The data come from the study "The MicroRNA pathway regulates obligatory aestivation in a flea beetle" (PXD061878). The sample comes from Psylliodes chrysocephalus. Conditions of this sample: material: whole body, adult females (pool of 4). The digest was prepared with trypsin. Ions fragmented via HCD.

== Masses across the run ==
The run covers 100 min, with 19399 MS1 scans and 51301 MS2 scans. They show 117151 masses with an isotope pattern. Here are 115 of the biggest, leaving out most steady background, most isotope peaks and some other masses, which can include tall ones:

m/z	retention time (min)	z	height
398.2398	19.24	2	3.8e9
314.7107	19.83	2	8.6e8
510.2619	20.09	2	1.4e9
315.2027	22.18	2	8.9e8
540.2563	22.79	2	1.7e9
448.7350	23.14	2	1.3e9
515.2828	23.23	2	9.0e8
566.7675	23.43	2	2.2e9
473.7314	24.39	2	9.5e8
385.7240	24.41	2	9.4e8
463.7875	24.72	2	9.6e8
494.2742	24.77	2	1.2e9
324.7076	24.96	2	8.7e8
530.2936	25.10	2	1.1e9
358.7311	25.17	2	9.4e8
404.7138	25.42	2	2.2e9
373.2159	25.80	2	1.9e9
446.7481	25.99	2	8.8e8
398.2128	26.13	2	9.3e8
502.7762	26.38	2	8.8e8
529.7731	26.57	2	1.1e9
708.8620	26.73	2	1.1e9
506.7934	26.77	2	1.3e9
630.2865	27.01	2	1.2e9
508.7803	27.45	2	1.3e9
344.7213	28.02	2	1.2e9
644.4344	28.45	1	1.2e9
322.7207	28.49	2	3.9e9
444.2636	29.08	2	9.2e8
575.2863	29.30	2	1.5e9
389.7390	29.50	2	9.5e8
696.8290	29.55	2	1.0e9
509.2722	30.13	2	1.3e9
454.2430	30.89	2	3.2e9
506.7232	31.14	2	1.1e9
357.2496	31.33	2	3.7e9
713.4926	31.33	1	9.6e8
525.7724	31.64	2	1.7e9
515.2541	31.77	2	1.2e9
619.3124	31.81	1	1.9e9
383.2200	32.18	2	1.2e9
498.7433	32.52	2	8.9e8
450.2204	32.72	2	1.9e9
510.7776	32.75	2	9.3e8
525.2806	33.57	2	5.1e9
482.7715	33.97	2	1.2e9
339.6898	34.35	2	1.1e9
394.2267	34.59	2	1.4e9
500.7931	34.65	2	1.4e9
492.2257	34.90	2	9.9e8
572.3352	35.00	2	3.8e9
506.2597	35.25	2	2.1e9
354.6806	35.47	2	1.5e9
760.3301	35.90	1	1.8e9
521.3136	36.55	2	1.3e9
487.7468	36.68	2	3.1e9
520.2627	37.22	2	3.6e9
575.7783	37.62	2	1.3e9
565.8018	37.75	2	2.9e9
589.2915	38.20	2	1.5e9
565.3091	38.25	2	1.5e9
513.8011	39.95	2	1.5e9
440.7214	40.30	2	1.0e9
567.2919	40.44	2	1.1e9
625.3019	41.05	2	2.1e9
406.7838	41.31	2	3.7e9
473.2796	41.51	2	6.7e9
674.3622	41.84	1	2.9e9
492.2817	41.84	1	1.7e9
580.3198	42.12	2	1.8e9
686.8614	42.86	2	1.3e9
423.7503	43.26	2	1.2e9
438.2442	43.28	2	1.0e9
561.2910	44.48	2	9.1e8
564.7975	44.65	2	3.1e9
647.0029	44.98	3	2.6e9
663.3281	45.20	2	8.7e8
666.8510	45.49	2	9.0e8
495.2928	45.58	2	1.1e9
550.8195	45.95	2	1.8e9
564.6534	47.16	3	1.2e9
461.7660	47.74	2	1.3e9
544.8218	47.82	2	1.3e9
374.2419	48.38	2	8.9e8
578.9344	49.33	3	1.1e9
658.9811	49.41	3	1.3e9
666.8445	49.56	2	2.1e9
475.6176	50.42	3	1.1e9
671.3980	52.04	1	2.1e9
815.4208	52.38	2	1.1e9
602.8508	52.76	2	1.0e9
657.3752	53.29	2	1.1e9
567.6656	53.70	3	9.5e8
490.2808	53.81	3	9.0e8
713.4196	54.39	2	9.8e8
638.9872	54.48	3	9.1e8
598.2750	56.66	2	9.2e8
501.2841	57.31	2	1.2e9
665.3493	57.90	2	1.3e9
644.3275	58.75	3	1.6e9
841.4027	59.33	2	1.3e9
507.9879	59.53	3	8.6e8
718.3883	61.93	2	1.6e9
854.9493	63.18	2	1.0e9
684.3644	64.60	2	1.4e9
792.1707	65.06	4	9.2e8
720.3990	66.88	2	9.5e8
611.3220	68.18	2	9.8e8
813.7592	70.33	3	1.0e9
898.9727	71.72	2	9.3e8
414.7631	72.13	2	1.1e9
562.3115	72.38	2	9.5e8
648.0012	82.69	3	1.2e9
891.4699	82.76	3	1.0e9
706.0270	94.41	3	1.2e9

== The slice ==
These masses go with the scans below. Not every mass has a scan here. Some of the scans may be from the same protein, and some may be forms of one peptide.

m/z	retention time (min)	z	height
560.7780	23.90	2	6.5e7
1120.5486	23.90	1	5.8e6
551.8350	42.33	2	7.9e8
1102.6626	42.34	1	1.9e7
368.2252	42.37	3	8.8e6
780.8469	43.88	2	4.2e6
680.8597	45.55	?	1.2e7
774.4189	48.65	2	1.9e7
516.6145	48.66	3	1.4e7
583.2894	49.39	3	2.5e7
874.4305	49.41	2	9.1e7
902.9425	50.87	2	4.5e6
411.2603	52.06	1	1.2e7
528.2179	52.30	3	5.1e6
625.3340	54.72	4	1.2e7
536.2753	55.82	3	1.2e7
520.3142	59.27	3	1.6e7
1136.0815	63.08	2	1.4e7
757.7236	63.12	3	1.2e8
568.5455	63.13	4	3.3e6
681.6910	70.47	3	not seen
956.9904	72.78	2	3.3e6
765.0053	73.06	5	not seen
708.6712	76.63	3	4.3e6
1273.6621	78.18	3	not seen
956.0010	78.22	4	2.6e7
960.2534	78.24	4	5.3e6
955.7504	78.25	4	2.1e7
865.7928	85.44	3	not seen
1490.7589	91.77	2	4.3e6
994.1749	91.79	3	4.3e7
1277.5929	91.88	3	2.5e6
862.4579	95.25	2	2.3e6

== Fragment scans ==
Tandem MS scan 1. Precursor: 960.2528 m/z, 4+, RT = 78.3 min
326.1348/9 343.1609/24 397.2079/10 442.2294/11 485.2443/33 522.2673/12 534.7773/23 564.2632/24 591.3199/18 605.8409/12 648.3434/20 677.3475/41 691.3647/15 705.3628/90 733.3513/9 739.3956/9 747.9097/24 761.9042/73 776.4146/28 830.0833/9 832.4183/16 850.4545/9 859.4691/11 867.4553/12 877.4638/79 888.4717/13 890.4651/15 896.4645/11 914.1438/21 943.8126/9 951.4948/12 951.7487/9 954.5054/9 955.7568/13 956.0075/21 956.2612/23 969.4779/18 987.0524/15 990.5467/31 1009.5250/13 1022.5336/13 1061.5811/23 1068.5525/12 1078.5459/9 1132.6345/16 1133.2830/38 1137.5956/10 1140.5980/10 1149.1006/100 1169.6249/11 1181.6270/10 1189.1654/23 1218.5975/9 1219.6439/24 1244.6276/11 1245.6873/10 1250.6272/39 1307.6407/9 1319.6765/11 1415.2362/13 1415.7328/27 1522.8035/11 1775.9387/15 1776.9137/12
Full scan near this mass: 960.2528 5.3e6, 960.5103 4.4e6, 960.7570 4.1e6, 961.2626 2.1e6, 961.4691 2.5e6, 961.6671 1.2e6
Matched peaks:
y(5)	564.26
y(6) +L	677.35
y(7) +V	776.41
y(8) +T	877.46
y(9) +I	990.55
y(10) +A	1061.58
y(11) +A	1132.63
y(12) +S	1219.64
y(17)	1775.94
y(17)^2	888.47
y(22)^2	1149.10
y(25)^2 +NNL	1319.68
y(8)-H2O	859.47
y(22)-NH3^2	1140.60
b(12)-NH3^2	648.34
b(13)-NH3^2	705.36
b(14)-NH3	1522.80
b(14)-NH3^2	761.90
b(19)-NH3^2	1022.53
b(27)-NH3^2	1415.24
int. PTSVH	522.27
b(27)-NH3^2 iso1	1415.73
Best match: AELP(+15.99)SHVVHVLNNLPTSVHPMSQLSAAITVLNSESK selected as M+2
Assignment confidence: moderate
Close rivals: AELPSH(+15.99)VVHVLNNLPTSVHPMSQLSAAITVLNSESK selected as M+2 [very weak]
From: Citrate synthase (PSYICH_LOCUS8557, A0A9P0CYN4)

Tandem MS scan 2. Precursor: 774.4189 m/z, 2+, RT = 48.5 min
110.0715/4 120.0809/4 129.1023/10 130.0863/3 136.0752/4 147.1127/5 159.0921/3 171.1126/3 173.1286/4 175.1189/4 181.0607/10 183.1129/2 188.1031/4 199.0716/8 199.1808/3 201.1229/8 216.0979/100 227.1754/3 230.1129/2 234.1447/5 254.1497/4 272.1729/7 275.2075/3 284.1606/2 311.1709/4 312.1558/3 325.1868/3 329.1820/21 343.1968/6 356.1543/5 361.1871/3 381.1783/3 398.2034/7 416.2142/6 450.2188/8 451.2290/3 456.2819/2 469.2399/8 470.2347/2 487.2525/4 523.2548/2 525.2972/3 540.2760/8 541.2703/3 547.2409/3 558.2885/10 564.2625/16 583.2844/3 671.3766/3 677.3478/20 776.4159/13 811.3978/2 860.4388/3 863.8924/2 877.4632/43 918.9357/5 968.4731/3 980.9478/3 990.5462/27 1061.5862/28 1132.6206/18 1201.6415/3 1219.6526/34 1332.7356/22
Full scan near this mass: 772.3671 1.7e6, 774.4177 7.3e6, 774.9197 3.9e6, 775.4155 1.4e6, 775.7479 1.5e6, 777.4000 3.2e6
Matched peaks:
y(1) +K	147.11
y(2) +S	234.14
y(4) +SE	450.22
y(5) +N	564.26
y(6) +L	677.35
y(7) +V	776.42
y(8) +T	877.46
y(9) +I	990.55
y(10) +A	1061.59
y(11) +A	1132.62
y(12) +S	1219.65
y(13) +L	1332.74
b(2) +SQ	216.10
b(3) +L	329.18
b(4) +S	416.21
b(5) +A	487.25
b(6) +A	558.29
b(7) +I	671.38
y(1)-H2O	129.10
y(1)-NH3	130.09
y(5)-NH3	547.24
y(8)-NH3	860.44
y(12)-H2O	1201.64
b(2)-NH3	199.07
b(3)-H2O	311.17
b(3)-NH3	312.16
b(4)-H2O	398.20
b(5)-H2O	469.24
b(6)-H2O	540.28
a(2)	188.10
int. LS-CO	173.13
int. LS-H2O	183.11
int. LS	201.12
int. SAA	230.11
int. LSAA	343.20
Best match: SQLSAAITVLNSESK
Assignment confidence: very strong
Close rivals: none close
From: Citrate synthase (PSYICH_LOCUS8557, A0A9P0CYN4)

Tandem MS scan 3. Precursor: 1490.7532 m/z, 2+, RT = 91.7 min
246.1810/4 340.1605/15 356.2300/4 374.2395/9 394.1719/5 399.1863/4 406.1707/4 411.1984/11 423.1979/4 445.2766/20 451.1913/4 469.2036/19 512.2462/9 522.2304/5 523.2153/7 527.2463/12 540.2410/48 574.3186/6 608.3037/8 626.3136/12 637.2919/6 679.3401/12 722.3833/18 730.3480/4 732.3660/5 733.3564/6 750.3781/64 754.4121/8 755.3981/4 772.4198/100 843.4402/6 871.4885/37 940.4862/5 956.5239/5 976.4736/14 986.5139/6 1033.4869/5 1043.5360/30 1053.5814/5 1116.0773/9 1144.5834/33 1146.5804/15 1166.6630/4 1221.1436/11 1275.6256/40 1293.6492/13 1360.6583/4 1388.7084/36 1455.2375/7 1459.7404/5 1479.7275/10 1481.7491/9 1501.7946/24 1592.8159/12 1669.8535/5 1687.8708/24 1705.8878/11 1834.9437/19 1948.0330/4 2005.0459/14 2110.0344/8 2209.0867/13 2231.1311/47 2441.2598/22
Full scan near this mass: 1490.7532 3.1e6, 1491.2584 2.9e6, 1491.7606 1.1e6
Matched peaks:
y(2) +VK	246.18
y(3) +Q	374.24
y(4) +A	445.28
y(5) +E	574.32
y(7) +PT	772.42
y(8) +V	871.49
y(9) +D	986.51
y(10) +G	1043.54
y(11) +T	1144.58
y(12) +M	1275.63
y(13) +L	1388.71
y(14) +L	1501.79
y(15) +W	1687.87
y(16) +F	1834.94
y(17) +L	1948.03
y(18) +G	2005.05
y(20) +PE	2231.13
y(20)^2	1116.08
y(22) +PL	2441.26
y(22)^2	1221.14
y(27)^2	1455.24
b(5)	411.20
b(6) +E	540.24
b(7) +P	637.29
b(8) +L	750.38
b(10) +PE	976.47
b(11) +G	1033.49
b(12) +L	1146.58
b(13) +F	1293.65
b(14) +W	1479.73
b(15) +L	1592.82
b(16) +L	1705.89
b(20)	2110.03
b(21) +V	2209.09
y(3)-H2O	356.23
y(7)-H2O	754.41
y(7)-NH3	755.40
y(15)-H2O	1669.85
b(5)-NH3	394.17
b(6)-H2O	522.23
b(6)-NH3	523.22
b(8)-H2O	732.37
b(8)-NH3	733.36
a(6)	512.25
a(8)	722.38
prec-H2O^2	1481.75
int. PGGQ	340.16
int. PTEA	399.19
int. PGGQE	469.20
int. PTEAQ	527.25
int. PTEAQV	626.31
Best match: APGGQEPLPEGLFWLLMTGDVPTEAQVK
Assignment confidence: strong
Close rivals: none close
From: Citrate synthase (PSYICH_LOCUS8557, A0A9P0CYN4)

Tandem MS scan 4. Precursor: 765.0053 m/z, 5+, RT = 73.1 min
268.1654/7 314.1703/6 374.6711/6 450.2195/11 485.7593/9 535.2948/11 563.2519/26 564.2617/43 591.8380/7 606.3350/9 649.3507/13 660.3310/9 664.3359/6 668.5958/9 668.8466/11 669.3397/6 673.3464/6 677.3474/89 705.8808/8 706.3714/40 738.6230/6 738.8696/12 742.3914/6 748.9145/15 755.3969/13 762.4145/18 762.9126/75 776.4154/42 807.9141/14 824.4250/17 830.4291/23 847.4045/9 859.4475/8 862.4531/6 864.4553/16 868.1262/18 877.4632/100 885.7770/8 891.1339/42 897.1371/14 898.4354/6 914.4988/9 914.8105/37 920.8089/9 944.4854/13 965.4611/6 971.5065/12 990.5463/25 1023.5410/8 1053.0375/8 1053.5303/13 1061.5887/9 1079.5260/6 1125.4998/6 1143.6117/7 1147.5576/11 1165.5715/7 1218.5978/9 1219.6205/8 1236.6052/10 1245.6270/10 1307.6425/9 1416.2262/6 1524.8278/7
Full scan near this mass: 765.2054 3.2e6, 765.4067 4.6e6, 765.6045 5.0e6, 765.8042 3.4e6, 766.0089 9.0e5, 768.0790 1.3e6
Relative to scan 2, this peptide measures about 2273.17 Da heavier. Shared peaks include scan 2's y(4), y(5), y(6), y(7), y(8), y(9) and y(10).
Matched peaks:
y(4)	450.22
y(5) +N	564.26
y(6) +L	677.35
y(7) +V	776.42
y(8) +T	877.46
y(9) +I	990.55
y(10) +A	1061.59
b(3) +AEL	314.17
b(9)^2	485.76
b(10)^2 +V	535.29
b(11)^2 +L	591.84
b(12)^2 +N(+0.98)	649.35
b(13)^2 +N	706.37
b(14) +L	1524.83
b(14)^2	762.91
b(19)^2	1023.54
b(23)^3	830.43
b(24)^3 +L	868.13
b(25)^3 +S	897.14
b(26)^3 +A	920.81
b(27)^2 +A	1416.23
b(27)^3	944.49
y(8)-H2O	859.45
b(23)-NH3^2	1236.61
Best match: AELPSHVVHVLN(+0.98)NLPTSVHPMSQLSAAITVLNSESK
Assignment confidence: strong
Close rivals: AELPSHVVHVLNN(+0.98)LPTSVHPMSQLSAAITVLNSESK [very weak]
From: Citrate synthase (PSYICH_LOCUS8557, A0A9P0CYN4)

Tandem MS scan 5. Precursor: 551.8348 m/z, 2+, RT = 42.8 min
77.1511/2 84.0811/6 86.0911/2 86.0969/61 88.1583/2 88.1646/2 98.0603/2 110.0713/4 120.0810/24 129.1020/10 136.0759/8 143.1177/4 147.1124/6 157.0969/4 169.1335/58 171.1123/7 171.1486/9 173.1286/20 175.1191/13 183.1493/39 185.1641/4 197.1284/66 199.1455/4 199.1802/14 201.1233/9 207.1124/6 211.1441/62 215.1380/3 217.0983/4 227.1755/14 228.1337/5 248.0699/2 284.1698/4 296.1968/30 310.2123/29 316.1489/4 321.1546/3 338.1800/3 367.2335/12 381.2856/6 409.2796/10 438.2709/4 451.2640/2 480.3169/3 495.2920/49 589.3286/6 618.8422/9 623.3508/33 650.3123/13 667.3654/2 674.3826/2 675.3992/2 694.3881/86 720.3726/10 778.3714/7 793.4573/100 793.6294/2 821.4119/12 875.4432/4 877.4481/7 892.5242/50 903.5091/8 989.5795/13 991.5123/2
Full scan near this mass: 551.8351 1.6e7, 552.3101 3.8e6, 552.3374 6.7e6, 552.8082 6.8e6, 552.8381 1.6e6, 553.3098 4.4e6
Matched peaks:
y(1) +R	175.12
y(2) +Y	338.18
y(3) +I	451.26
y(5) +AT	623.35
y(6) +A	694.39
y(7) +V	793.46
y(8) +V	892.52
y(9) +P	989.58
y(9)^2	495.29
b(2) +LP	211.14
b(3) +V	310.21
b(4) +V	409.28
b(5) +A	480.32
y(2)-NH3	321.15
a(2)	183.15
a(4)	381.29
int. VA-CO	143.12
int. PV-CO	169.13
int. VA	171.11
int. VV-CO	171.15
int. PV	197.13
int. VV	199.15
int. TI	215.14
int. PVV	296.20
int. PVVA	367.23
int. PVVAA	438.27
L/I immonium	86.10
Y immonium	136.08
Best match: LPVVAATIYR
Assignment confidence: very strong
Close rivals: none close
From: Citrate synthase (PSYICH_LOCUS8557, A0A9P0CYN4)

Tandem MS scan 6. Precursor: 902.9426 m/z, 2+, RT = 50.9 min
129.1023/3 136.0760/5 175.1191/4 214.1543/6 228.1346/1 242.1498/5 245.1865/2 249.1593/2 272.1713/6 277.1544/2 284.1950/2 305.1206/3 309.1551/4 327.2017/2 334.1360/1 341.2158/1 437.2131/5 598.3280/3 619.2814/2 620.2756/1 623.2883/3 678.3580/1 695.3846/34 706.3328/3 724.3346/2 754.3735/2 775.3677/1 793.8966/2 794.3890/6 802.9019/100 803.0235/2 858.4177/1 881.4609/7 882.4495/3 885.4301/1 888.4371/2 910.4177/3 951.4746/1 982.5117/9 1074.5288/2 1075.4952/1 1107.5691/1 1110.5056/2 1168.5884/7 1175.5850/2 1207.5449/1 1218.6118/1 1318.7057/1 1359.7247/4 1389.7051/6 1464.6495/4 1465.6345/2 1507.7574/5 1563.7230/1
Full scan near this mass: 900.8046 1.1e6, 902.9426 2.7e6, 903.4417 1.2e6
Matched peaks:
y(1) +R	175.12
y(7)	775.37
y(8) +L	888.44
y(10) +SV	1074.53
y(11) +T	1175.59
y(13) +C(+57.02)E	1464.65
y(14) +V	1563.72
b(2) +(+57.02)-AL	242.15
b(3) +V	341.22
y(13)-NH3^2	724.33
a(2)	214.15
Best match: (+57.02)-ALVC(+57.02)ETSVLDADEGIR
Assignment confidence: weak
Close rivals: none close
From: Citrate synthase (PSYICH_LOCUS8557, A0A9P0CYN4), if the peptide is right

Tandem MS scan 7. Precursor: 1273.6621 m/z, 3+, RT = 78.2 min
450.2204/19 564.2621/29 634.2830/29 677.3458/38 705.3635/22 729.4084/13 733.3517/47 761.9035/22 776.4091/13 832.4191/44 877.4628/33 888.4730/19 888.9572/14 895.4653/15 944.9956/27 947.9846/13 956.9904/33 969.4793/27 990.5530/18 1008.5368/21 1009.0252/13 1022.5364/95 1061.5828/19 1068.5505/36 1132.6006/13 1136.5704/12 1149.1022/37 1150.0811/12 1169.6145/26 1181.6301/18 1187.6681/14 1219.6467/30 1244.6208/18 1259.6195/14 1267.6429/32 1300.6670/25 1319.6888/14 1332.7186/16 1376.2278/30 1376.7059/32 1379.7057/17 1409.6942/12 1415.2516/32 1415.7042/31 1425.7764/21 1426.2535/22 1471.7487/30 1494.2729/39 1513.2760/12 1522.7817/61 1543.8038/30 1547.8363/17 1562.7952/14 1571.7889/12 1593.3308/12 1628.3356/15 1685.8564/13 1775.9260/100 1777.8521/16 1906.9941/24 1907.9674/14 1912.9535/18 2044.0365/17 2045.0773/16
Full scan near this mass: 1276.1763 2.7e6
Matched peaks:
y(4)	450.22
y(5) +N	564.26
y(6) +L	677.35
y(7) +V	776.41
y(8) +T	877.46
y(9) +I	990.55
y(10) +A	1061.58
y(11) +A	1132.60
y(12) +S	1219.65
y(13) +L	1332.72
y(15) +SQ	1547.84
y(17) +PM	1775.93
y(17)^2	888.47
y(18) +H	1912.95
y(18)^2	956.99
y(22)^2	1149.10
b(13)	1409.69
b(13)^2	705.36
b(14) +L	1522.78
b(14)^2	761.90
b(18)	1906.99
b(19) +H	2044.04
b(19)^2	1022.54
b(21)^2 +PM	1136.57
b(24)^2 +SQL	1300.67
b(26)^2 +SA	1379.71
b(28)^2 +AI	1471.75
b(31)^2 +TVL	1628.34
y(18)-H2O^2	947.98
b(17)-H2O^2	895.47
b(18)-H2O^2	945.00
b(29)-H2O^2	1513.28
b(30)-H2O^2	1562.80
prec-H2O^3	1267.64
Best match: AELP(+15.99)SHVVHVLN(-17.03)NLPTSVHPMSQLSAAITVLNSESK
Assignment confidence: very weak
Close rivals: AELPSH(+15.99)VVHVLN(-17.03)NLPTSVHPMSQLSAAITVLNSESK [very weak]
From: Citrate synthase (PSYICH_LOCUS8557, A0A9P0CYN4), if the peptide is right

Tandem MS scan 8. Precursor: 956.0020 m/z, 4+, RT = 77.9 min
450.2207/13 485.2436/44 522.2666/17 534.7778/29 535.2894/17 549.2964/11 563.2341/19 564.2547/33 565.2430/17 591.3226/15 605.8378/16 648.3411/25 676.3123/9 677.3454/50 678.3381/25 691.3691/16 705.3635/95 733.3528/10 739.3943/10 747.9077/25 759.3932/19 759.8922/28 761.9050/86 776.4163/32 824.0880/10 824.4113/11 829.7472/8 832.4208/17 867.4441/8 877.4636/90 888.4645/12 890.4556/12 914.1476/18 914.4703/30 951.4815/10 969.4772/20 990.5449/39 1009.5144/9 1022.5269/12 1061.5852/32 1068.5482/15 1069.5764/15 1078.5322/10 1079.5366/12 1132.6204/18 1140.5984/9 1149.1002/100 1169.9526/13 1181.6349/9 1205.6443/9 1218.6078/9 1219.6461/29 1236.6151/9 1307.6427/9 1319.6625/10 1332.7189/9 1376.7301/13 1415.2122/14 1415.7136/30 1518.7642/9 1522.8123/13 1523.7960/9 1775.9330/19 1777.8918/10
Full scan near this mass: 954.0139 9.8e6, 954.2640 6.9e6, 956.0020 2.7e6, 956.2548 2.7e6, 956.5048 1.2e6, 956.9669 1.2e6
Matched peaks:
y(4)	450.22
y(5) +N	564.25
y(6) +L	677.35
y(7) +V	776.42
y(8) +T	877.46
y(9) +I	990.54
y(10) +A	1061.59
y(11) +A	1132.62
y(12) +S	1219.65
y(13) +L	1332.72
y(17)	1775.93
y(17)^2	888.46
y(22)^2	1149.10
y(23)^2 +L	1205.64
y(26)^2 +LNN(+0.98)	1376.73
y(33)^3	1169.95
b(10)	1069.58
b(10)^2	535.29
y(7)-NH3	759.39
y(22)-NH3^2	1140.60
b(23)-NH3^2	1236.62
prec-H2O^4	951.48
int. PTSVH	522.27
Best match: AELPSHVVHVLNN(+0.98)LPTSVHPMSQLSAAITVLNSESK
Assignment confidence: weak
Close rivals: AELPSHVVHVLN(+0.98)NLPTSVHPMSQLSAAITVLNSESK [very weak]; AELPSHVVHVLNNLPTSVHPMSQLSAAITVLNSESK selected as M+1 [very weak]
From: Citrate synthase (PSYICH_LOCUS8557, A0A9P0CYN4)

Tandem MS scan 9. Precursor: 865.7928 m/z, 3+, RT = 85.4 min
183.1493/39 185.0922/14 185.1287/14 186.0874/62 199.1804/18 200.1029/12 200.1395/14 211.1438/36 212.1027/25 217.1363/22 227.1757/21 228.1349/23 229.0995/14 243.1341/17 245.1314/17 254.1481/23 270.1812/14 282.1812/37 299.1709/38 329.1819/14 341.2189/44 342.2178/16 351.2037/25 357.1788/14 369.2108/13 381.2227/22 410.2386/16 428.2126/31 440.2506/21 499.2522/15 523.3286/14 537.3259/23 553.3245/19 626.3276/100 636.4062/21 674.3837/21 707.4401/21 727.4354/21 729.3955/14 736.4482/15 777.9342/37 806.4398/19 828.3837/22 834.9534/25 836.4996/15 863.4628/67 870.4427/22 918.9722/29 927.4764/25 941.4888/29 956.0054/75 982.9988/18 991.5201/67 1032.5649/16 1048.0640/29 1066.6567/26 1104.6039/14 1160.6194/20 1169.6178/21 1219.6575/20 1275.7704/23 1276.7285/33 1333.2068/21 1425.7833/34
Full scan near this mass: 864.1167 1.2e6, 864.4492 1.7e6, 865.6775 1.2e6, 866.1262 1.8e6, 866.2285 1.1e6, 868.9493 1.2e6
Matched peaks:
y(5)	626.33
y(7) +ML	870.44
y(8) +A	941.49
y(18)^2	1048.06
Best match: AALIMQVLQLSDEQIAMLPPEQR selected as M+1
Assignment confidence: very weak
Close rivals: SVTEKPVPPPEPRPQPRGESASPR [very weak]; AALIMQVLQ(+0.98)LSDEQIAMLPPEQR [very weak]; AALIMQ(+0.98)VLQLSDEQIAMLPPEQR [very weak]
From: RRM domain-containing protein (PSYICH_LOCUS10393, A0A9P0D320), if the peptide is right

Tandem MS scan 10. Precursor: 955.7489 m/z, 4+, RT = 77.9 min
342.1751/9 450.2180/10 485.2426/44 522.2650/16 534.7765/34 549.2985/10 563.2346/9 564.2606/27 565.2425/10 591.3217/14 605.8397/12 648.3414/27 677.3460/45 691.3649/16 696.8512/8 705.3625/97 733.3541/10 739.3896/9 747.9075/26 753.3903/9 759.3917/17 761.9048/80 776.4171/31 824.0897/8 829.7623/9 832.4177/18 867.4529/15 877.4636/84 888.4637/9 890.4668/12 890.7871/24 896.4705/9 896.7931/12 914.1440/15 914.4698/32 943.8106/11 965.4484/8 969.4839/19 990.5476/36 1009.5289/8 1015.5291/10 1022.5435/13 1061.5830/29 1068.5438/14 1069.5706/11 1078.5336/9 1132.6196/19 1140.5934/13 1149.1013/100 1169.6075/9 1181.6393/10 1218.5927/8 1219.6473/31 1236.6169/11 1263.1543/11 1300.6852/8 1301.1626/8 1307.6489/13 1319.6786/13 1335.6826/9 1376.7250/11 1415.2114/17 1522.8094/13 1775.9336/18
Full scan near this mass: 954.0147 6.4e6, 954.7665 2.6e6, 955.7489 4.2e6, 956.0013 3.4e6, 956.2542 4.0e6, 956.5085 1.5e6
Against scan 4, this peptide measures about 1.02 Da lighter. Shared peaks include that scan's y(4), y(5), y(6), y(7), y(8), y(9) and y(10). Moved by the same mass, divided by the ion's charge: scan 4's b(25)^3 to 896.79.
Matched peaks:
y(4)	450.22
y(5) +N	564.26
y(6) +L	677.35
y(7) +V	776.42
y(8) +T	877.46
y(9) +I	990.55
y(10) +A	1061.58
y(11) +A	1132.62
y(12) +S	1219.65
y(17)	1775.93
y(17)^2	888.46
y(22)^2	1149.10
y(25)^2 +NNL	1319.68
y(33)^3	1169.61
b(10)	1069.57
b(24)^2	1301.16
b(25)^3 +S	896.79
b(29)^2	1522.81
b(29)^3	1015.53
y(7)-NH3	759.39
y(22)-NH3^2	1140.59
b(17)-NH3^2	896.47
b(25)-H2O^2	1335.68
int. LNN	342.18
int. PTSVH	522.27
Best match: AELPSHVVHVLNNLPTSVHPMSQLSAAITVLNSESK
Assignment confidence: strong
Close rivals: none close
From: Citrate synthase (PSYICH_LOCUS8557, A0A9P0CYN4)

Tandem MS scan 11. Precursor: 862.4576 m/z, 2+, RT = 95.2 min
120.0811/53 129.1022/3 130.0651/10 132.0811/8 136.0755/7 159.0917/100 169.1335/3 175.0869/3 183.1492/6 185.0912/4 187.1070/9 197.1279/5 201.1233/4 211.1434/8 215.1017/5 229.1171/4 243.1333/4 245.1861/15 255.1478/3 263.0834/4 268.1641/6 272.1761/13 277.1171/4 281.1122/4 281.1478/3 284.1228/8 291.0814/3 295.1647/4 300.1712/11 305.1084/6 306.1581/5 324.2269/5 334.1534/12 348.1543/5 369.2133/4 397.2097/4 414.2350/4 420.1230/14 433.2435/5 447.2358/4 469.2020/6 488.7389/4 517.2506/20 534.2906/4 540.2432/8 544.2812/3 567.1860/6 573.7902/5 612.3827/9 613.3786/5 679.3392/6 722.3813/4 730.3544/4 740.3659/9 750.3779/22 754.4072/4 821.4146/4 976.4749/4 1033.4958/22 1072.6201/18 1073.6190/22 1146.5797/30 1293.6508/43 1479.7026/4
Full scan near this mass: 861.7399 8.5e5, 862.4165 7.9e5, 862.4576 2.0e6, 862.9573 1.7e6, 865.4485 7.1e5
Against scan 3, the neutral mass is about 1256.59 Da lighter. Recurring here: scan 3's b(6), b(8), b(10), b(11), b(12) and b(13).
Matched peaks:
y(2) +LL	245.19
b(6)	540.24
b(8) +PL	750.38
b(10) +PE	976.47
b(11) +G	1033.50
b(12) +L	1146.58
b(13) +F	1293.65
a(8)	722.38
int. PL-CO	183.15
int. PL	211.14
int. WL-CO	272.18
int. PEG	284.12
int. WL	300.17
int. FW-CO	306.16
int. FW	334.15
int. LPEG	397.21
int. LFW	447.24
int. PGGQE	469.20
int. PEGLF	544.28
int. PEGLFW	730.35
F immonium	120.08
W immonium	159.09
Best match: APGGQEPLPEGLFWLL
Assignment confidence: strong
Close rivals: none close
From: Citrate synthase (PSYICH_LOCUS8557, A0A9P0CYN4)

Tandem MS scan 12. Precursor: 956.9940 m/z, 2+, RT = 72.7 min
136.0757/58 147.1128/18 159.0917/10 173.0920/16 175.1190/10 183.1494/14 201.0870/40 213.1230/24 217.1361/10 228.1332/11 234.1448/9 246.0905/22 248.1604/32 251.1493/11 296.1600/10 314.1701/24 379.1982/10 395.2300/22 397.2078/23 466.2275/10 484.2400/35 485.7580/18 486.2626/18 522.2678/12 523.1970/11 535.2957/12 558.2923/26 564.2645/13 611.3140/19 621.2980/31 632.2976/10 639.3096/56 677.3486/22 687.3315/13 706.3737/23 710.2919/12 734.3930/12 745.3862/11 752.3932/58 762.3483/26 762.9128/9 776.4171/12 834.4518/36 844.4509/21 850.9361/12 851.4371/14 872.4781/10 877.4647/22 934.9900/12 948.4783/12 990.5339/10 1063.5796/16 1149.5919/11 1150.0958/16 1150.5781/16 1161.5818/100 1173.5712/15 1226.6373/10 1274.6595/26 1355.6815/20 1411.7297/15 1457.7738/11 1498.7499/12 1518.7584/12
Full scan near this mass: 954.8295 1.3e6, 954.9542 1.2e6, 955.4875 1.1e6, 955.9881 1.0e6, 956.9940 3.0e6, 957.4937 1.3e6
Compared with scan 2, this peptide measures about 365.15 Da heavier. Recurring here: scan 2's y(1), y(2), y(5), y(6), y(7) and y(8).
Matched peaks:
y(1) +K	147.11
y(2) +S	234.14
y(5) +NSE	564.26
y(6) +L	677.35
y(7) +V	776.42
y(8) +T	877.46
prec-NH3^2	948.48
Best match: HPMSQLSAAITVLNSESK
Assignment confidence: strong
Close rivals: none close
From: Citrate synthase (PSYICH_LOCUS8557, A0A9P0CYN4)

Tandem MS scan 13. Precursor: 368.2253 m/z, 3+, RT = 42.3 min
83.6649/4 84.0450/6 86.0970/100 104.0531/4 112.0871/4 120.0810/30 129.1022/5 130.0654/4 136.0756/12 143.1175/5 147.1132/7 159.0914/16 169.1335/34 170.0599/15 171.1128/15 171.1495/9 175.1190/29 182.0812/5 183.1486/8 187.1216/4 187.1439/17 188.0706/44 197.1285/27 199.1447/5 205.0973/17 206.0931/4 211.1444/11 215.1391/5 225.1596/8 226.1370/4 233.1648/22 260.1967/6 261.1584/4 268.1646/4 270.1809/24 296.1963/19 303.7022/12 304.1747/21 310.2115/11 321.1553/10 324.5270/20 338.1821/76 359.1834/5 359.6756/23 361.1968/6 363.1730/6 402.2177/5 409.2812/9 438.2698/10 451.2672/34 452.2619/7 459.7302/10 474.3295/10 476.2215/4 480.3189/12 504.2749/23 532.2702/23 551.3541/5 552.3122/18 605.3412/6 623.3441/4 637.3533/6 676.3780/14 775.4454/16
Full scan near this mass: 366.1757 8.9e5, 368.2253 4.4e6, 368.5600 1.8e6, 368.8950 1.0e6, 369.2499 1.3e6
Same neutral mass as scan 5, in a different charge state and at about the same time. Shared peaks include scan 5's b(2), b(3), b(4), b(5), y(1), y(2), y(3) and y(5).
Matched peaks:
y(1) +R	175.12
y(2) +Y	338.18
y(3) +I	451.27
y(3)^2	226.14
y(4) +T	552.31
y(5) +A	623.34
b(2) +LP	211.14
b(3) +V	310.21
b(4) +V	409.28
b(5) +A	480.32
b(6) +A	551.35
y(2)-NH3	321.16
y(5)-H2O	605.34
y(6)-H2O	676.38
y(7)-H2O	775.45
a(2)	183.15
int. VA-CO	143.12
int. PV-CO	169.13
int. VA	171.11
int. VV-CO	171.15
int. TI-CO	187.14
int. PV	197.13
int. VV	199.14
int. TI	215.14
int. VVA	270.18
int. PVV	296.20
int. PVVAA	438.27
L/I immonium	86.10
R-NH3 immonium	112.09
Y immonium	136.08
Best match: LPVVAATIYR
Assignment confidence: very strong
Close rivals: none close
From: Citrate synthase (PSYICH_LOCUS8557, A0A9P0CYN4)

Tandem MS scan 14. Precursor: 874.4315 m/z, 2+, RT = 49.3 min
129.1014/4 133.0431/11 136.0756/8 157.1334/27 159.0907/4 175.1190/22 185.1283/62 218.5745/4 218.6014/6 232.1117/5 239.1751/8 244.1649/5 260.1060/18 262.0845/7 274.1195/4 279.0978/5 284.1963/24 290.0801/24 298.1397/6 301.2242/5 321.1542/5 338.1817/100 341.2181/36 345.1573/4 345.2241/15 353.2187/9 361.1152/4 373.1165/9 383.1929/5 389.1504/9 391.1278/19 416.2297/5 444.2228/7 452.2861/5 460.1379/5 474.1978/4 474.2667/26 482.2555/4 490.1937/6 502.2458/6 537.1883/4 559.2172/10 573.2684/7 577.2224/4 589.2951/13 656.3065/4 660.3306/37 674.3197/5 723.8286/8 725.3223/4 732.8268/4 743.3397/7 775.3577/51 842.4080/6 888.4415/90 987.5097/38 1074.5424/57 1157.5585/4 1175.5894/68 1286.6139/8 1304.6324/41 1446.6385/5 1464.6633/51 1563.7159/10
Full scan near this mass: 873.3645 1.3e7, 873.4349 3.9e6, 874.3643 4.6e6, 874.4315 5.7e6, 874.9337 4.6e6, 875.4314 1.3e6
Matched peaks:
y(1) +R	175.12
y(3) +GI	345.22
y(4) +E	474.27
y(5) +D	589.30
y(6) +A	660.33
y(7) +D	775.36
y(8) +L	888.44
y(9) +V	987.51
y(10) +S	1074.54
y(11) +T	1175.59
y(12) +E	1304.63
y(13) +C(+57.02)	1464.66
b(2) +AL	185.13
b(3) +V	284.20
b(4) +C(+57.02)	444.22
b(5) +E	573.27
b(6) +T	674.32
y(12)-H2O	1286.61
y(13)-H2O^2	723.83
b(6)-H2O	656.31
b(7)-H2O	743.34
b(8)-H2O	842.41
a(2)	157.13
a(4)	416.23
int. VC(+57.02)-CO	232.11
int. VC(+57.02)	260.11
int. C(+57.02)E-CO	262.08
int. C(+57.02)E	290.08
int. C(+57.02)ET-H2O	373.12
int. VC(+57.02)E	389.15
int. C(+57.02)ET	391.13
int. VC(+57.02)ET	490.19
C(cam) immonium	133.04
Best match: ALVC(+57.02)ETSVLDADEGIR
Assignment confidence: very strong
Close rivals: none close
From: Citrate synthase (PSYICH_LOCUS8557, A0A9P0CYN4)

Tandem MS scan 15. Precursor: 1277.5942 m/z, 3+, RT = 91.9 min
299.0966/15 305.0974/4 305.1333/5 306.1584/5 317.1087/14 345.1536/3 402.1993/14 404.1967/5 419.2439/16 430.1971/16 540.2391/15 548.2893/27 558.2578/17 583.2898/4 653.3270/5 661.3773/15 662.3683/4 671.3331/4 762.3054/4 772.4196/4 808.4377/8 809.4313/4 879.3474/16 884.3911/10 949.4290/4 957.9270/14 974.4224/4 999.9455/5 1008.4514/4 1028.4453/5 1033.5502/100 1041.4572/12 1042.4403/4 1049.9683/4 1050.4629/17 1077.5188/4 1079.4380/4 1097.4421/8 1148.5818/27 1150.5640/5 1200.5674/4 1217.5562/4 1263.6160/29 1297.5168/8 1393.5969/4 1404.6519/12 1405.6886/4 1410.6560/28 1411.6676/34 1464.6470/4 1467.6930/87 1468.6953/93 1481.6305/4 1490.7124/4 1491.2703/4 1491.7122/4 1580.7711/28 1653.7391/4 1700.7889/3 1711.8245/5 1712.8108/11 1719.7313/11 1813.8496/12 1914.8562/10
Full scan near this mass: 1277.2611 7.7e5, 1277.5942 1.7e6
Matched peaks:
y(2) +MR	306.16
y(3) +L	419.24
y(4) +E	548.29
y(5) +I	661.38
y(6) +F	808.44
y(8) +PQ	1033.55
y(9) +D	1148.58
y(10) +D	1263.62
y(11) +F	1410.66
y(12) +G	1467.69
y(13) +L	1580.77
y(14) +M	1711.82
b(4)	317.11
b(5) +I	430.20
b(7) +GA	558.26
b(8) +I	671.33
b(13)	1217.56
b(16) +WSY	1653.74
b(17)^2 +N	884.39
b(18) +F	1914.86
b(18)^2	957.93
b(19)^2 +T	1008.45
b(4)-H2O	299.10
b(7)-H2O	540.24
b(8)-H2O	653.33
b(18)-NH3^2	949.43
b(19)-NH3^2	999.95
b(20)-H2O^2	1049.97
b(20)-NH3^2	1050.46
b(23)-H2O^2	1200.57
a(5)	402.20
y(11) iso1	1411.67
y(12) iso1	1468.70
Best match: DGSGIGAIDTSKDWSYNFTTMLGFDDPQFIELMR selected as M+3
Assignment confidence: very strong
Close rivals: none close
From: Citrate synthase (PSYICH_LOCUS8557, A0A9P0CYN4)

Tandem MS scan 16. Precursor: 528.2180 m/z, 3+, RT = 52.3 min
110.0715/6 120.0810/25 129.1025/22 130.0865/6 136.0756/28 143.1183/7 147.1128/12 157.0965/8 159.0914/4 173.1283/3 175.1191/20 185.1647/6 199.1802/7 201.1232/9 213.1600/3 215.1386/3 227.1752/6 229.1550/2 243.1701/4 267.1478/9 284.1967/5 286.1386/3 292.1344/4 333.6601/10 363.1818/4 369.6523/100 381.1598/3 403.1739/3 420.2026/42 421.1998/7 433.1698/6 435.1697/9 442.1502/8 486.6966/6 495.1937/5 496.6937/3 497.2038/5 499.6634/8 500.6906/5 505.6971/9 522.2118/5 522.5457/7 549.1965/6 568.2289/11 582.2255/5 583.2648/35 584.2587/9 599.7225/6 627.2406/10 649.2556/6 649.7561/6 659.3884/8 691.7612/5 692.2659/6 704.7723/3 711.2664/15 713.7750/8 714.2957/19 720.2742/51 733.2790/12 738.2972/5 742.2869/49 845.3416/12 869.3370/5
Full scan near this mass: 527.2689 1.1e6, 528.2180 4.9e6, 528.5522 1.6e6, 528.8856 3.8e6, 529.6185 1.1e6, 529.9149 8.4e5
Matched peaks:
y(1) +R	175.12
y(3) +GM	363.18
y(4) +G	420.20
y(5) +Y	583.26
y(5)^2	292.13
y(6) +M	714.30
y(7) +M	845.34
y(8)^2 +D(+37.95)	499.66
y(9)^2 +V	549.20
y(10)^2 +T	599.72
y(11)^2 +V	649.26
y(11)^3	433.17
y(12)^2 +E	713.78
y(13)^2 +G	742.29
y(13)^3	495.19
b(2) +VG	157.10
b(3) +E	286.14
b(7)	738.30
b(8) +M	869.34
y(4)-NH3	403.17
y(12)-H2O^2	704.77
y(13)-H2O^2	733.28
a(2)	129.10
prec-H2O^3	522.21
prec-NH3^3	522.55
int. VT-CO	173.13
int. VT	201.12
Y immonium	136.08
y(11)^2 iso1	649.76
Best match: VGEVTVDMMYGGMR, carrying a calcium ion in place of two protons (+37.947 Da) at an undetermined site
Assignment confidence: strong
Close rivals: none close
From: Citrate synthase (PSYICH_LOCUS8557, A0A9P0CYN4)

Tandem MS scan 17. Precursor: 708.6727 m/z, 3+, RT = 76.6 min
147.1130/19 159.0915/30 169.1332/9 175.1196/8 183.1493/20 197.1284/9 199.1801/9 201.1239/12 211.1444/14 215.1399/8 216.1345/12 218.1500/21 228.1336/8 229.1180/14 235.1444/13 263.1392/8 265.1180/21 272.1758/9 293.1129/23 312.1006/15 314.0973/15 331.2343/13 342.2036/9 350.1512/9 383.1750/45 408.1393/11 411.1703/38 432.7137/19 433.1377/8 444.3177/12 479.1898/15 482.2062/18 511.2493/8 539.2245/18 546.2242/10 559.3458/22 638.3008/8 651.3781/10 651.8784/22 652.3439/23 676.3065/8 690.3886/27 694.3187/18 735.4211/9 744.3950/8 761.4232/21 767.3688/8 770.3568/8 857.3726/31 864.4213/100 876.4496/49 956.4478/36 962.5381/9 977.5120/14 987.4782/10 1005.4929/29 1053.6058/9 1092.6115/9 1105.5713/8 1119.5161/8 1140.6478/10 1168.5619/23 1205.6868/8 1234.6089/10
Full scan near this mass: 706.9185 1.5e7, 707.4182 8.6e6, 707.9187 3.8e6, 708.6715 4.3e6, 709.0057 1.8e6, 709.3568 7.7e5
Matched peaks:
y(1) +K	147.11
y(2) +A	218.15
y(3) +I	331.23
y(4) +L	444.32
y(5) +D	559.35
y(6) +M	690.39
y(7) +A	761.42
y(8) +D	876.45
y(9) +E	1005.49
y(10) +Y	1168.56
b(2) +SK	216.13
b(5) +YWE	694.32
b(7) +YV	956.45
b(8) +Y	1119.52
y(2)-NH3	201.12
y(7)-NH3	744.40
y(9)-H2O	987.48
b(5)-H2O	676.31
int. DLI	342.20
int. YED	408.14
int. DAMD	433.14
int. YWE	479.19
W immonium	159.09
Best match: SKYWEYVYEDAMDLIAK
Assignment confidence: very strong
Close rivals: none close
From: Citrate synthase (PSYICH_LOCUS8557, A0A9P0CYN4)

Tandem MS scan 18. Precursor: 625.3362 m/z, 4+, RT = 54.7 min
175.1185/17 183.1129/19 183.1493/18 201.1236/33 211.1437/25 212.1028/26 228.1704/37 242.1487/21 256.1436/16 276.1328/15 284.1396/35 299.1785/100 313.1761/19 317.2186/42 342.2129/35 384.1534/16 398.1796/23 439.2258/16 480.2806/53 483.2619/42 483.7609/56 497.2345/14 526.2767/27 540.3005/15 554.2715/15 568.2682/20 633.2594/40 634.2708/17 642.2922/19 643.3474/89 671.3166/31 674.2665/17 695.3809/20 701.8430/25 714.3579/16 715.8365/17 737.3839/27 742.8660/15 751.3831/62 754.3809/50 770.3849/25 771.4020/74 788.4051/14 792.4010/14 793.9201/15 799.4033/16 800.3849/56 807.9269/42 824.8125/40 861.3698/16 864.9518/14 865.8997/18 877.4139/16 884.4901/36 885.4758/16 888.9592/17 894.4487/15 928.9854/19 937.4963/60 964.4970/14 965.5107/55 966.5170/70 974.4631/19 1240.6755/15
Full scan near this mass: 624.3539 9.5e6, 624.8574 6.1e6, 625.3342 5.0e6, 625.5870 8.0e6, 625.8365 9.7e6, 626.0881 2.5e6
Matched peaks:
y(3) +GLK	317.22
y(4) +Y	480.28
y(5) +Y	643.35
y(6) +Q	771.40
y(7) +L	884.49
y(11)	1240.68
y(16)^2	888.96
y(17)^2 +P	937.50
b(2) +VK	228.17
b(3) +N	342.21
b(5)^2 +PW	313.18
b(13)^2	701.84
b(14)^2 +V	751.38
b(15)^2 +L	807.93
y(6)-NH3	754.38
y(9)-NH3^2	540.30
y(17)-NH3^2	928.99
b(2)-NH3	211.14
b(14)-NH3^2	742.87
b(15)-NH3^2	799.40
int. YYG	384.15
int. NPW	398.18
int. PNVDA	497.23
int. KNPW	526.28
Best match: VKNPWPNVDAHSGVLLQYYGLK
Assignment confidence: very strong
Close rivals: none close
From: Citrate synthase (PSYICH_LOCUS8557, A0A9P0CYN4)

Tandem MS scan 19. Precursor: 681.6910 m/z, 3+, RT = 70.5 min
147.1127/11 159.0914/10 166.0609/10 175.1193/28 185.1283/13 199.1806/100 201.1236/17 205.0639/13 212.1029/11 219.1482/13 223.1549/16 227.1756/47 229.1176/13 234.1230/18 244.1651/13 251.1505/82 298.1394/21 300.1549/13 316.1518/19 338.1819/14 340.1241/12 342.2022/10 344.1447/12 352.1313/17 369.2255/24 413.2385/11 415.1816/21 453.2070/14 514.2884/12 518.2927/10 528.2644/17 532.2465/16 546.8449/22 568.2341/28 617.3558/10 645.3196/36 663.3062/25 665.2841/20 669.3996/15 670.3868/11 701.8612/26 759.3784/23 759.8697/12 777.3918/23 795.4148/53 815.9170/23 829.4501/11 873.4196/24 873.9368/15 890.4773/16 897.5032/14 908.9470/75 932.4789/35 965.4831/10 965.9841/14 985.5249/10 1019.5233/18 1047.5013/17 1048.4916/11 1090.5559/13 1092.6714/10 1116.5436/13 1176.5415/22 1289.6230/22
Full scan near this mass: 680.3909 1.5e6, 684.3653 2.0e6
Matched peaks:
y(1) +R	175.12
y(6)	795.41
y(7) +H	932.48
y(8) +D	1047.50
y(9) +E	1176.54
y(10) +L	1289.62
y(10)^2	645.32
y(11)^2 +I	701.86
y(12)^2 +D	759.38
y(13)^2 +L	815.92
y(14)^2 +D	873.42
y(15)^2 +A	908.95
y(16)^2 +L	965.48
b(2) +IL	227.18
b(4) +AD	413.24
a(2)	199.18
int. LA	185.13
int. DL-CO	201.12
int. PN	212.10
int. DL	229.12
int. LAD	300.15
int. LDI	342.20
int. DLD	344.14
int. ADLD	415.18
y(16)^2 iso1	965.98
Best match: ILADLDILEDHPNFYVR
Assignment confidence: very strong
Close rivals: none close
From: Gamma-glutamylcyclotransferase family protein (PSYICH_LOCUS11392, A0A9P0D1K2)

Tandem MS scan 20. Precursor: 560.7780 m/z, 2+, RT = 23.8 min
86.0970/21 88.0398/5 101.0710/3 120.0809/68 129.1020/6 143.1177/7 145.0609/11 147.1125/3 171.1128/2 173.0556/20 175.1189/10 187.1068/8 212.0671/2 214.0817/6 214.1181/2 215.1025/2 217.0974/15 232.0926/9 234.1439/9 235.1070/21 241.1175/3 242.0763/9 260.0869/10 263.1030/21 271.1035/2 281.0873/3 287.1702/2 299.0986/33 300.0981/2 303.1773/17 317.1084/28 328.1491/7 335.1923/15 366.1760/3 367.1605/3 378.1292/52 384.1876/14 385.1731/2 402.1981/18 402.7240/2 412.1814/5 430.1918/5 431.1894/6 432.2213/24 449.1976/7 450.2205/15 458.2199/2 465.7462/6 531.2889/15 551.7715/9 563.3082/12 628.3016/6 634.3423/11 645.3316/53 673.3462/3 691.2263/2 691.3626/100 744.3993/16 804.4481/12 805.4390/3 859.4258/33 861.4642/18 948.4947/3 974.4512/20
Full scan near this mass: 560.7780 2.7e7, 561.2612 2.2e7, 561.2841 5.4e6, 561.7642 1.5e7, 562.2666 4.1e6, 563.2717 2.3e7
Matched peaks:
y(1) +K	147.11
y(2) +S	234.14
y(3) +T	335.19
y(4) +D	450.22
y(5) +I	563.31
y(6) +A	634.34
y(7) +G	691.36
y(8) +I	804.45
y(8)^2	402.72
y(9) +G	861.46
y(10) +S	948.49
b(2) +DG	173.06
b(3) +S	260.09
b(4) +G	317.11
b(5) +I	430.19
b(11)	974.45
y(1)-H2O	129.10
y(7)-H2O	673.35
y(10)-H2O^2	465.75
b(3)-H2O	242.08
b(4)-H2O	299.10
b(5)-H2O	412.18
a(1)	88.04
a(2)	145.06
a(3)	232.09
a(5)	402.20
prec-H2O^2	551.77
int. GI-CO	143.12
int. GI	171.11
L/I immonium	86.10
Best match: DGSGIGAIDTSK
Assignment confidence: very strong
Close rivals: none close
From: Citrate synthase (PSYICH_LOCUS8557, A0A9P0CYN4)
Probably co-isolated: FDDVNVEGAR, charge 2, m/z 561.26; its peaks: y(1) 175.12, b(2) 263.10, y(3) 303.18, b(3) 378.13, y(4) 432.22, y(5) 531.29, y(6) 645.33, y(7) 744.40, y(8) 859.43

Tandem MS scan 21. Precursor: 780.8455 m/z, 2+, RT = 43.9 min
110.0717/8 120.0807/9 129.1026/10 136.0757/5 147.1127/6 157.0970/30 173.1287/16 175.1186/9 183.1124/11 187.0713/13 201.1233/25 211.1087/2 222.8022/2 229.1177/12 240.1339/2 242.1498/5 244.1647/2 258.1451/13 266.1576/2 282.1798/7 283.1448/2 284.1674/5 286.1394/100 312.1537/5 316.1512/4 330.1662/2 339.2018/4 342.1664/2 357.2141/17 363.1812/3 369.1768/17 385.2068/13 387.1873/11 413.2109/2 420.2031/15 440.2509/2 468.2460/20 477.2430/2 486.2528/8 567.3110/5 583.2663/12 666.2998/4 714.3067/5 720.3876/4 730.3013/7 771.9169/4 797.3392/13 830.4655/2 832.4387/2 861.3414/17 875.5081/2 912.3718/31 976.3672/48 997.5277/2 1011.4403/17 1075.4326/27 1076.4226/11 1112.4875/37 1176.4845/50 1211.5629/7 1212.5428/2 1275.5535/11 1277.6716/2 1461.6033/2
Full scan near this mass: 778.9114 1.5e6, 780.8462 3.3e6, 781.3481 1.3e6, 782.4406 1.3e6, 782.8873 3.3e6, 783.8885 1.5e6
Matched peaks:
y(1) +R	175.12
y(3) +GM	363.18
y(4) +G	420.20
y(5) +Y	583.27
y(6) +M	714.31
y(7) +M(+15.99)	861.34
y(8) +D	976.37
y(9) +V	1075.43
y(10) +T	1176.48
y(11) +V	1275.55
y(13) +GE	1461.60
b(2) +VG	157.10
b(3) +E	286.14
b(4) +V	385.21
b(5) +T	486.25
y(7)-CH4SO	797.34
y(8)-CH4SO	912.37
y(9)-CH4SO	1011.44
y(10)-CH4SO	1112.49
b(5)-H2O	468.25
b(6)-H2O	567.31
a(2)	129.10
a(3)	258.15
a(4)	357.21
int. VT-CO	173.13
int. VT-H2O	183.11
int. GE	187.07
int. VT	201.12
int. EV-H2O	211.11
int. EV	229.12
int. EVT-H2O	312.15
int. TVD	316.15
int. EVT	330.17
int. GEVT	387.19
Y immonium	136.08
Best match: VGEVTVDM(+15.99)MYGGMR
Assignment confidence: weak
Close rivals: VGEVTVDMM(+15.99)YGGMR [weak]
From: Citrate synthase (PSYICH_LOCUS8557, A0A9P0CYN4)

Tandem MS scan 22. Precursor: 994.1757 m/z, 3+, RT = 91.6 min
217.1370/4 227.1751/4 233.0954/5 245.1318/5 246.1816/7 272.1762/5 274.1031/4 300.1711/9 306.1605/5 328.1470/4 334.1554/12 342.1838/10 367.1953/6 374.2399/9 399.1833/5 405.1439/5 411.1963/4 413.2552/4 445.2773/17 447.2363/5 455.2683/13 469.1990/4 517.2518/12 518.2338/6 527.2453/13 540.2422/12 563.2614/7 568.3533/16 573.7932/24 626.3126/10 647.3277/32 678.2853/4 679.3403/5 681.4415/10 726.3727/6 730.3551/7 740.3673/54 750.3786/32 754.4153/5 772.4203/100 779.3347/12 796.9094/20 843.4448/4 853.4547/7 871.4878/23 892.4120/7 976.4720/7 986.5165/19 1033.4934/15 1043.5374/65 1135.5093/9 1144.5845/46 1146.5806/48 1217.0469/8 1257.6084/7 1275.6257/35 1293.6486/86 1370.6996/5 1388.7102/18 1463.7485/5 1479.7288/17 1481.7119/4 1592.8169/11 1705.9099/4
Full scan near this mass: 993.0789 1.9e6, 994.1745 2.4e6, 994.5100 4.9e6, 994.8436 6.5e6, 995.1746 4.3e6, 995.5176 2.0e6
The same neutral mass as scan 3, in a different charge state and at about the same time. Recurring here: scan 3's y(4), y(7), y(8), y(9), y(10), y(11), y(12) and y(13).
Matched peaks:
y(2) +VK	246.18
y(3) +Q	374.24
y(4) +A	445.28
y(7) +PTE	772.42
y(8) +V	871.49
y(9) +D	986.52
y(10) +G	1043.54
y(11) +T	1144.58
y(12) +M	1275.63
y(13) +L	1388.71
b(5)	411.20
b(6) +E	540.24
b(8) +PL	750.38
b(10) +PE	976.47
b(11) +G	1033.49
b(12) +L	1146.58
b(13) +F	1293.65
b(14) +W	1479.73
b(15) +L	1592.82
b(16) +L	1705.91
y(7)-H2O	754.42
y(12)-H2O	1257.61
y(13)-H2O	1370.70
int. LM-CO	217.14
int. LL	227.18
int. MT	233.10
int. LM	245.13
int. WL-CO	272.18
int. TGD	274.10
int. WL	300.17
int. FW-CO	306.16
int. FW	334.16
int. MTGD	405.14
int. WLL	413.26
int. LFW	447.24
int. PTEAQ	527.25
int. PTEAQV	626.31
int. PEGLFW	730.36
Best match: APGGQEPLPEGLFWLLMTGDVPTEAQVK
Assignment confidence: strong
Close rivals: PAGGQEPLPEGLFWLLMTGDVPTEAQVK [very weak]
From: Citrate synthase (PSYICH_LOCUS8557, A0A9P0CYN4)

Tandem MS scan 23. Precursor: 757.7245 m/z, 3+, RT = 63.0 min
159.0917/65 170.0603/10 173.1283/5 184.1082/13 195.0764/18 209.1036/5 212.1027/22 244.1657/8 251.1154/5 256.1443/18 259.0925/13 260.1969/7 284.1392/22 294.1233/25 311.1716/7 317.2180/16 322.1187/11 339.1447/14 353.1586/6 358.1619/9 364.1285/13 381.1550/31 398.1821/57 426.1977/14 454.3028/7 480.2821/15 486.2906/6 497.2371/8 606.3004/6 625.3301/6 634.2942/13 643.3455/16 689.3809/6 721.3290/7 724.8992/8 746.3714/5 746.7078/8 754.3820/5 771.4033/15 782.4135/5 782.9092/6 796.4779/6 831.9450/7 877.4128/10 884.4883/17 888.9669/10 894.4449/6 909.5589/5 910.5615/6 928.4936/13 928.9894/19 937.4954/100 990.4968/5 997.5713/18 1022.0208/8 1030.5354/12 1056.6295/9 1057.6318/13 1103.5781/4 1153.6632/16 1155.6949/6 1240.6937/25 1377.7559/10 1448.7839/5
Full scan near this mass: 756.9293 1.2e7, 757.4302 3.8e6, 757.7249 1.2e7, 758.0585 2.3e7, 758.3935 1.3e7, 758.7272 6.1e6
Against scan 18, the neutral mass is about 227.16 Da lighter. The peaks in common include that scan's y(3), y(4), y(5), y(6), y(7), y(11), y(16)^2 and y(17)^2.
Matched peaks:
y(2) +LK	260.20
y(3) +G	317.22
y(4) +Y	480.28
y(5) +Y	643.35
y(6) +Q	771.40
y(7) +L	884.49
y(8) +L	997.57
y(10) +GV	1153.66
y(11) +S	1240.69
y(12) +H	1377.76
y(12)^2	689.38
y(13) +A	1448.78
y(13)^2	724.90
y(14)^2 +D	782.41
y(15)^2 +V	831.95
y(16)^2 +N	888.97
y(17)^2 +P	937.50
y(17)^3	625.33
y(18)^2 +W	1030.54
b(2) +NP	212.10
b(3) +W	398.18
y(6)-NH3	754.38
y(17)-H2O^2	928.49
y(17)-NH3^2	928.99
y(18)-NH3^2	1022.02
b(2)-NH3	195.08
b(3)-NH3	381.16
a(2)	184.11
int. AH	209.10
int. PW-CO	256.14
int. PW	284.14
int. PNV	311.17
int. AHSG	353.16
int. PNVD	426.20
int. VLLQ	454.30
int. YYGL	497.24
int. PNVDAH	634.29
W immonium	159.09
y(14)^2 iso1	782.91
Best match: NPWPNVDAHSGVLLQYYGLK
Assignment confidence: very strong
Close rivals: none close
From: Citrate synthase (PSYICH_LOCUS8557, A0A9P0CYN4)

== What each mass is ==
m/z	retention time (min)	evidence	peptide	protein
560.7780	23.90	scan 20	DGSGIGAIDTSK	Citrate synthase (A0A9P0CYN4)
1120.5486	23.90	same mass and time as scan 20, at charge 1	DGSGIGAIDTSK	Citrate synthase (A0A9P0CYN4)
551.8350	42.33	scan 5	LPVVAATIYR	Citrate synthase (A0A9P0CYN4)
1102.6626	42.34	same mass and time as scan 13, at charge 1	LPVVAATIYR	Citrate synthase (A0A9P0CYN4)
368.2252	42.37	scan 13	LPVVAATIYR	Citrate synthase (A0A9P0CYN4)
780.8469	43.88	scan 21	VGEVTVDM(+15.99)MYGGMR (site uncertain)	Citrate synthase (A0A9P0CYN4)
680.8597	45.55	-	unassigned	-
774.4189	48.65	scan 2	SQLSAAITVLNSESK	Citrate synthase (A0A9P0CYN4)
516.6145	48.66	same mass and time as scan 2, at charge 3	SQLSAAITVLNSESK	Citrate synthase (A0A9P0CYN4)
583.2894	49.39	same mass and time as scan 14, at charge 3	ALVC(+57.02)ETSVLDADEGIR	Citrate synthase (A0A9P0CYN4)
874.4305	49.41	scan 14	ALVC(+57.02)ETSVLDADEGIR	Citrate synthase (A0A9P0CYN4)
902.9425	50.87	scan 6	(+57.02)-ALVC(+57.02)ETSVLDADEGIR (only a guess)	Citrate synthase (A0A9P0CYN4), if the peptide is right
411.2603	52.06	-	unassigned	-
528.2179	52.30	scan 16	VGEVTVDMMYGGMR with a calcium ion in place of two protons (+37.947 Da) (unlocalised)	Citrate synthase (A0A9P0CYN4)
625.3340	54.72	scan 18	VKNPWPNVDAHSGVLLQYYGLK	Citrate synthase (A0A9P0CYN4)
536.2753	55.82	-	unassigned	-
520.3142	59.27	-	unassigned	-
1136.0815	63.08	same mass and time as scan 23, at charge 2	NPWPNVDAHSGVLLQYYGLK	Citrate synthase (A0A9P0CYN4)
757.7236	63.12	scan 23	NPWPNVDAHSGVLLQYYGLK	Citrate synthase (A0A9P0CYN4)
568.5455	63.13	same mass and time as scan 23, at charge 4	NPWPNVDAHSGVLLQYYGLK	Citrate synthase (A0A9P0CYN4)
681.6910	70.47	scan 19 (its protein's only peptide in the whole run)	ILADLDILEDHPNFYVR	Gamma-glutamylcyclotransferase family protein (A0A9P0D1K2) (rests on one peptide)
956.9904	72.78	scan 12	HPMSQLSAAITVLNSESK	Citrate synthase (A0A9P0CYN4)
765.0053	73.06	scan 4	AELPSHVVHVLN(+0.98)NLPTSVHPMSQLSAAITVLNSESK (site uncertain)	Citrate synthase (A0A9P0CYN4)
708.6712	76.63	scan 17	SKYWEYVYEDAMDLIAK	Citrate synthase (A0A9P0CYN4)
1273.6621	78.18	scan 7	AELP(+15.99)SHVVHVLN(-17.03)NLPTSVHPMSQLSAAITVLNSESK (only a guess)	Citrate synthase (A0A9P0CYN4), if the peptide is right
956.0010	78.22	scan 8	AELPSHVVHVLNN(+0.98)LPTSVHPMSQLSAAITVLNSESK (modification uncertain)	Citrate synthase (A0A9P0CYN4)
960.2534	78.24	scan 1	AELP(+15.99)SHVVHVLNNLPTSVHPMSQLSAAITVLNSESK selected as M+2 (site uncertain)	Citrate synthase (A0A9P0CYN4)
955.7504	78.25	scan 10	AELPSHVVHVLNNLPTSVHPMSQLSAAITVLNSESK	Citrate synthase (A0A9P0CYN4)
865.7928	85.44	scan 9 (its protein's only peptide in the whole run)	AALIMQVLQLSDEQIAMLPPEQR selected as M+1 (only a guess)	RRM domain-containing protein (A0A9P0D320), if the peptide is right (rests on one peptide)
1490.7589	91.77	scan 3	APGGQEPLPEGLFWLLMTGDVPTEAQVK	Citrate synthase (A0A9P0CYN4)
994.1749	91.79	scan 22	APGGQEPLPEGLFWLLMTGDVPTEAQVK	Citrate synthase (A0A9P0CYN4)
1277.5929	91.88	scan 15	DGSGIGAIDTSKDWSYNFTTMLGFDDPQFIELMR selected as M+3	Citrate synthase (A0A9P0CYN4)
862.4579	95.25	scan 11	APGGQEPLPEGLFWLL	Citrate synthase (A0A9P0CYN4)

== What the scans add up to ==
- Scans 1, 2, 3, 4, 5, 8, 10, 11, 12, 13, 14, 15, 16, 17, 18, 20, 21, 22 and 23: 13 peptides of Citrate synthase (PSYICH_LOCUS8557, A0A9P0CYN4). These scans cover residues 63-76, 80-95, 111-138, 148-183, 195-221, 226-259 and 397-418 of its 467 residues. Scans 6 and 7 may belong here too.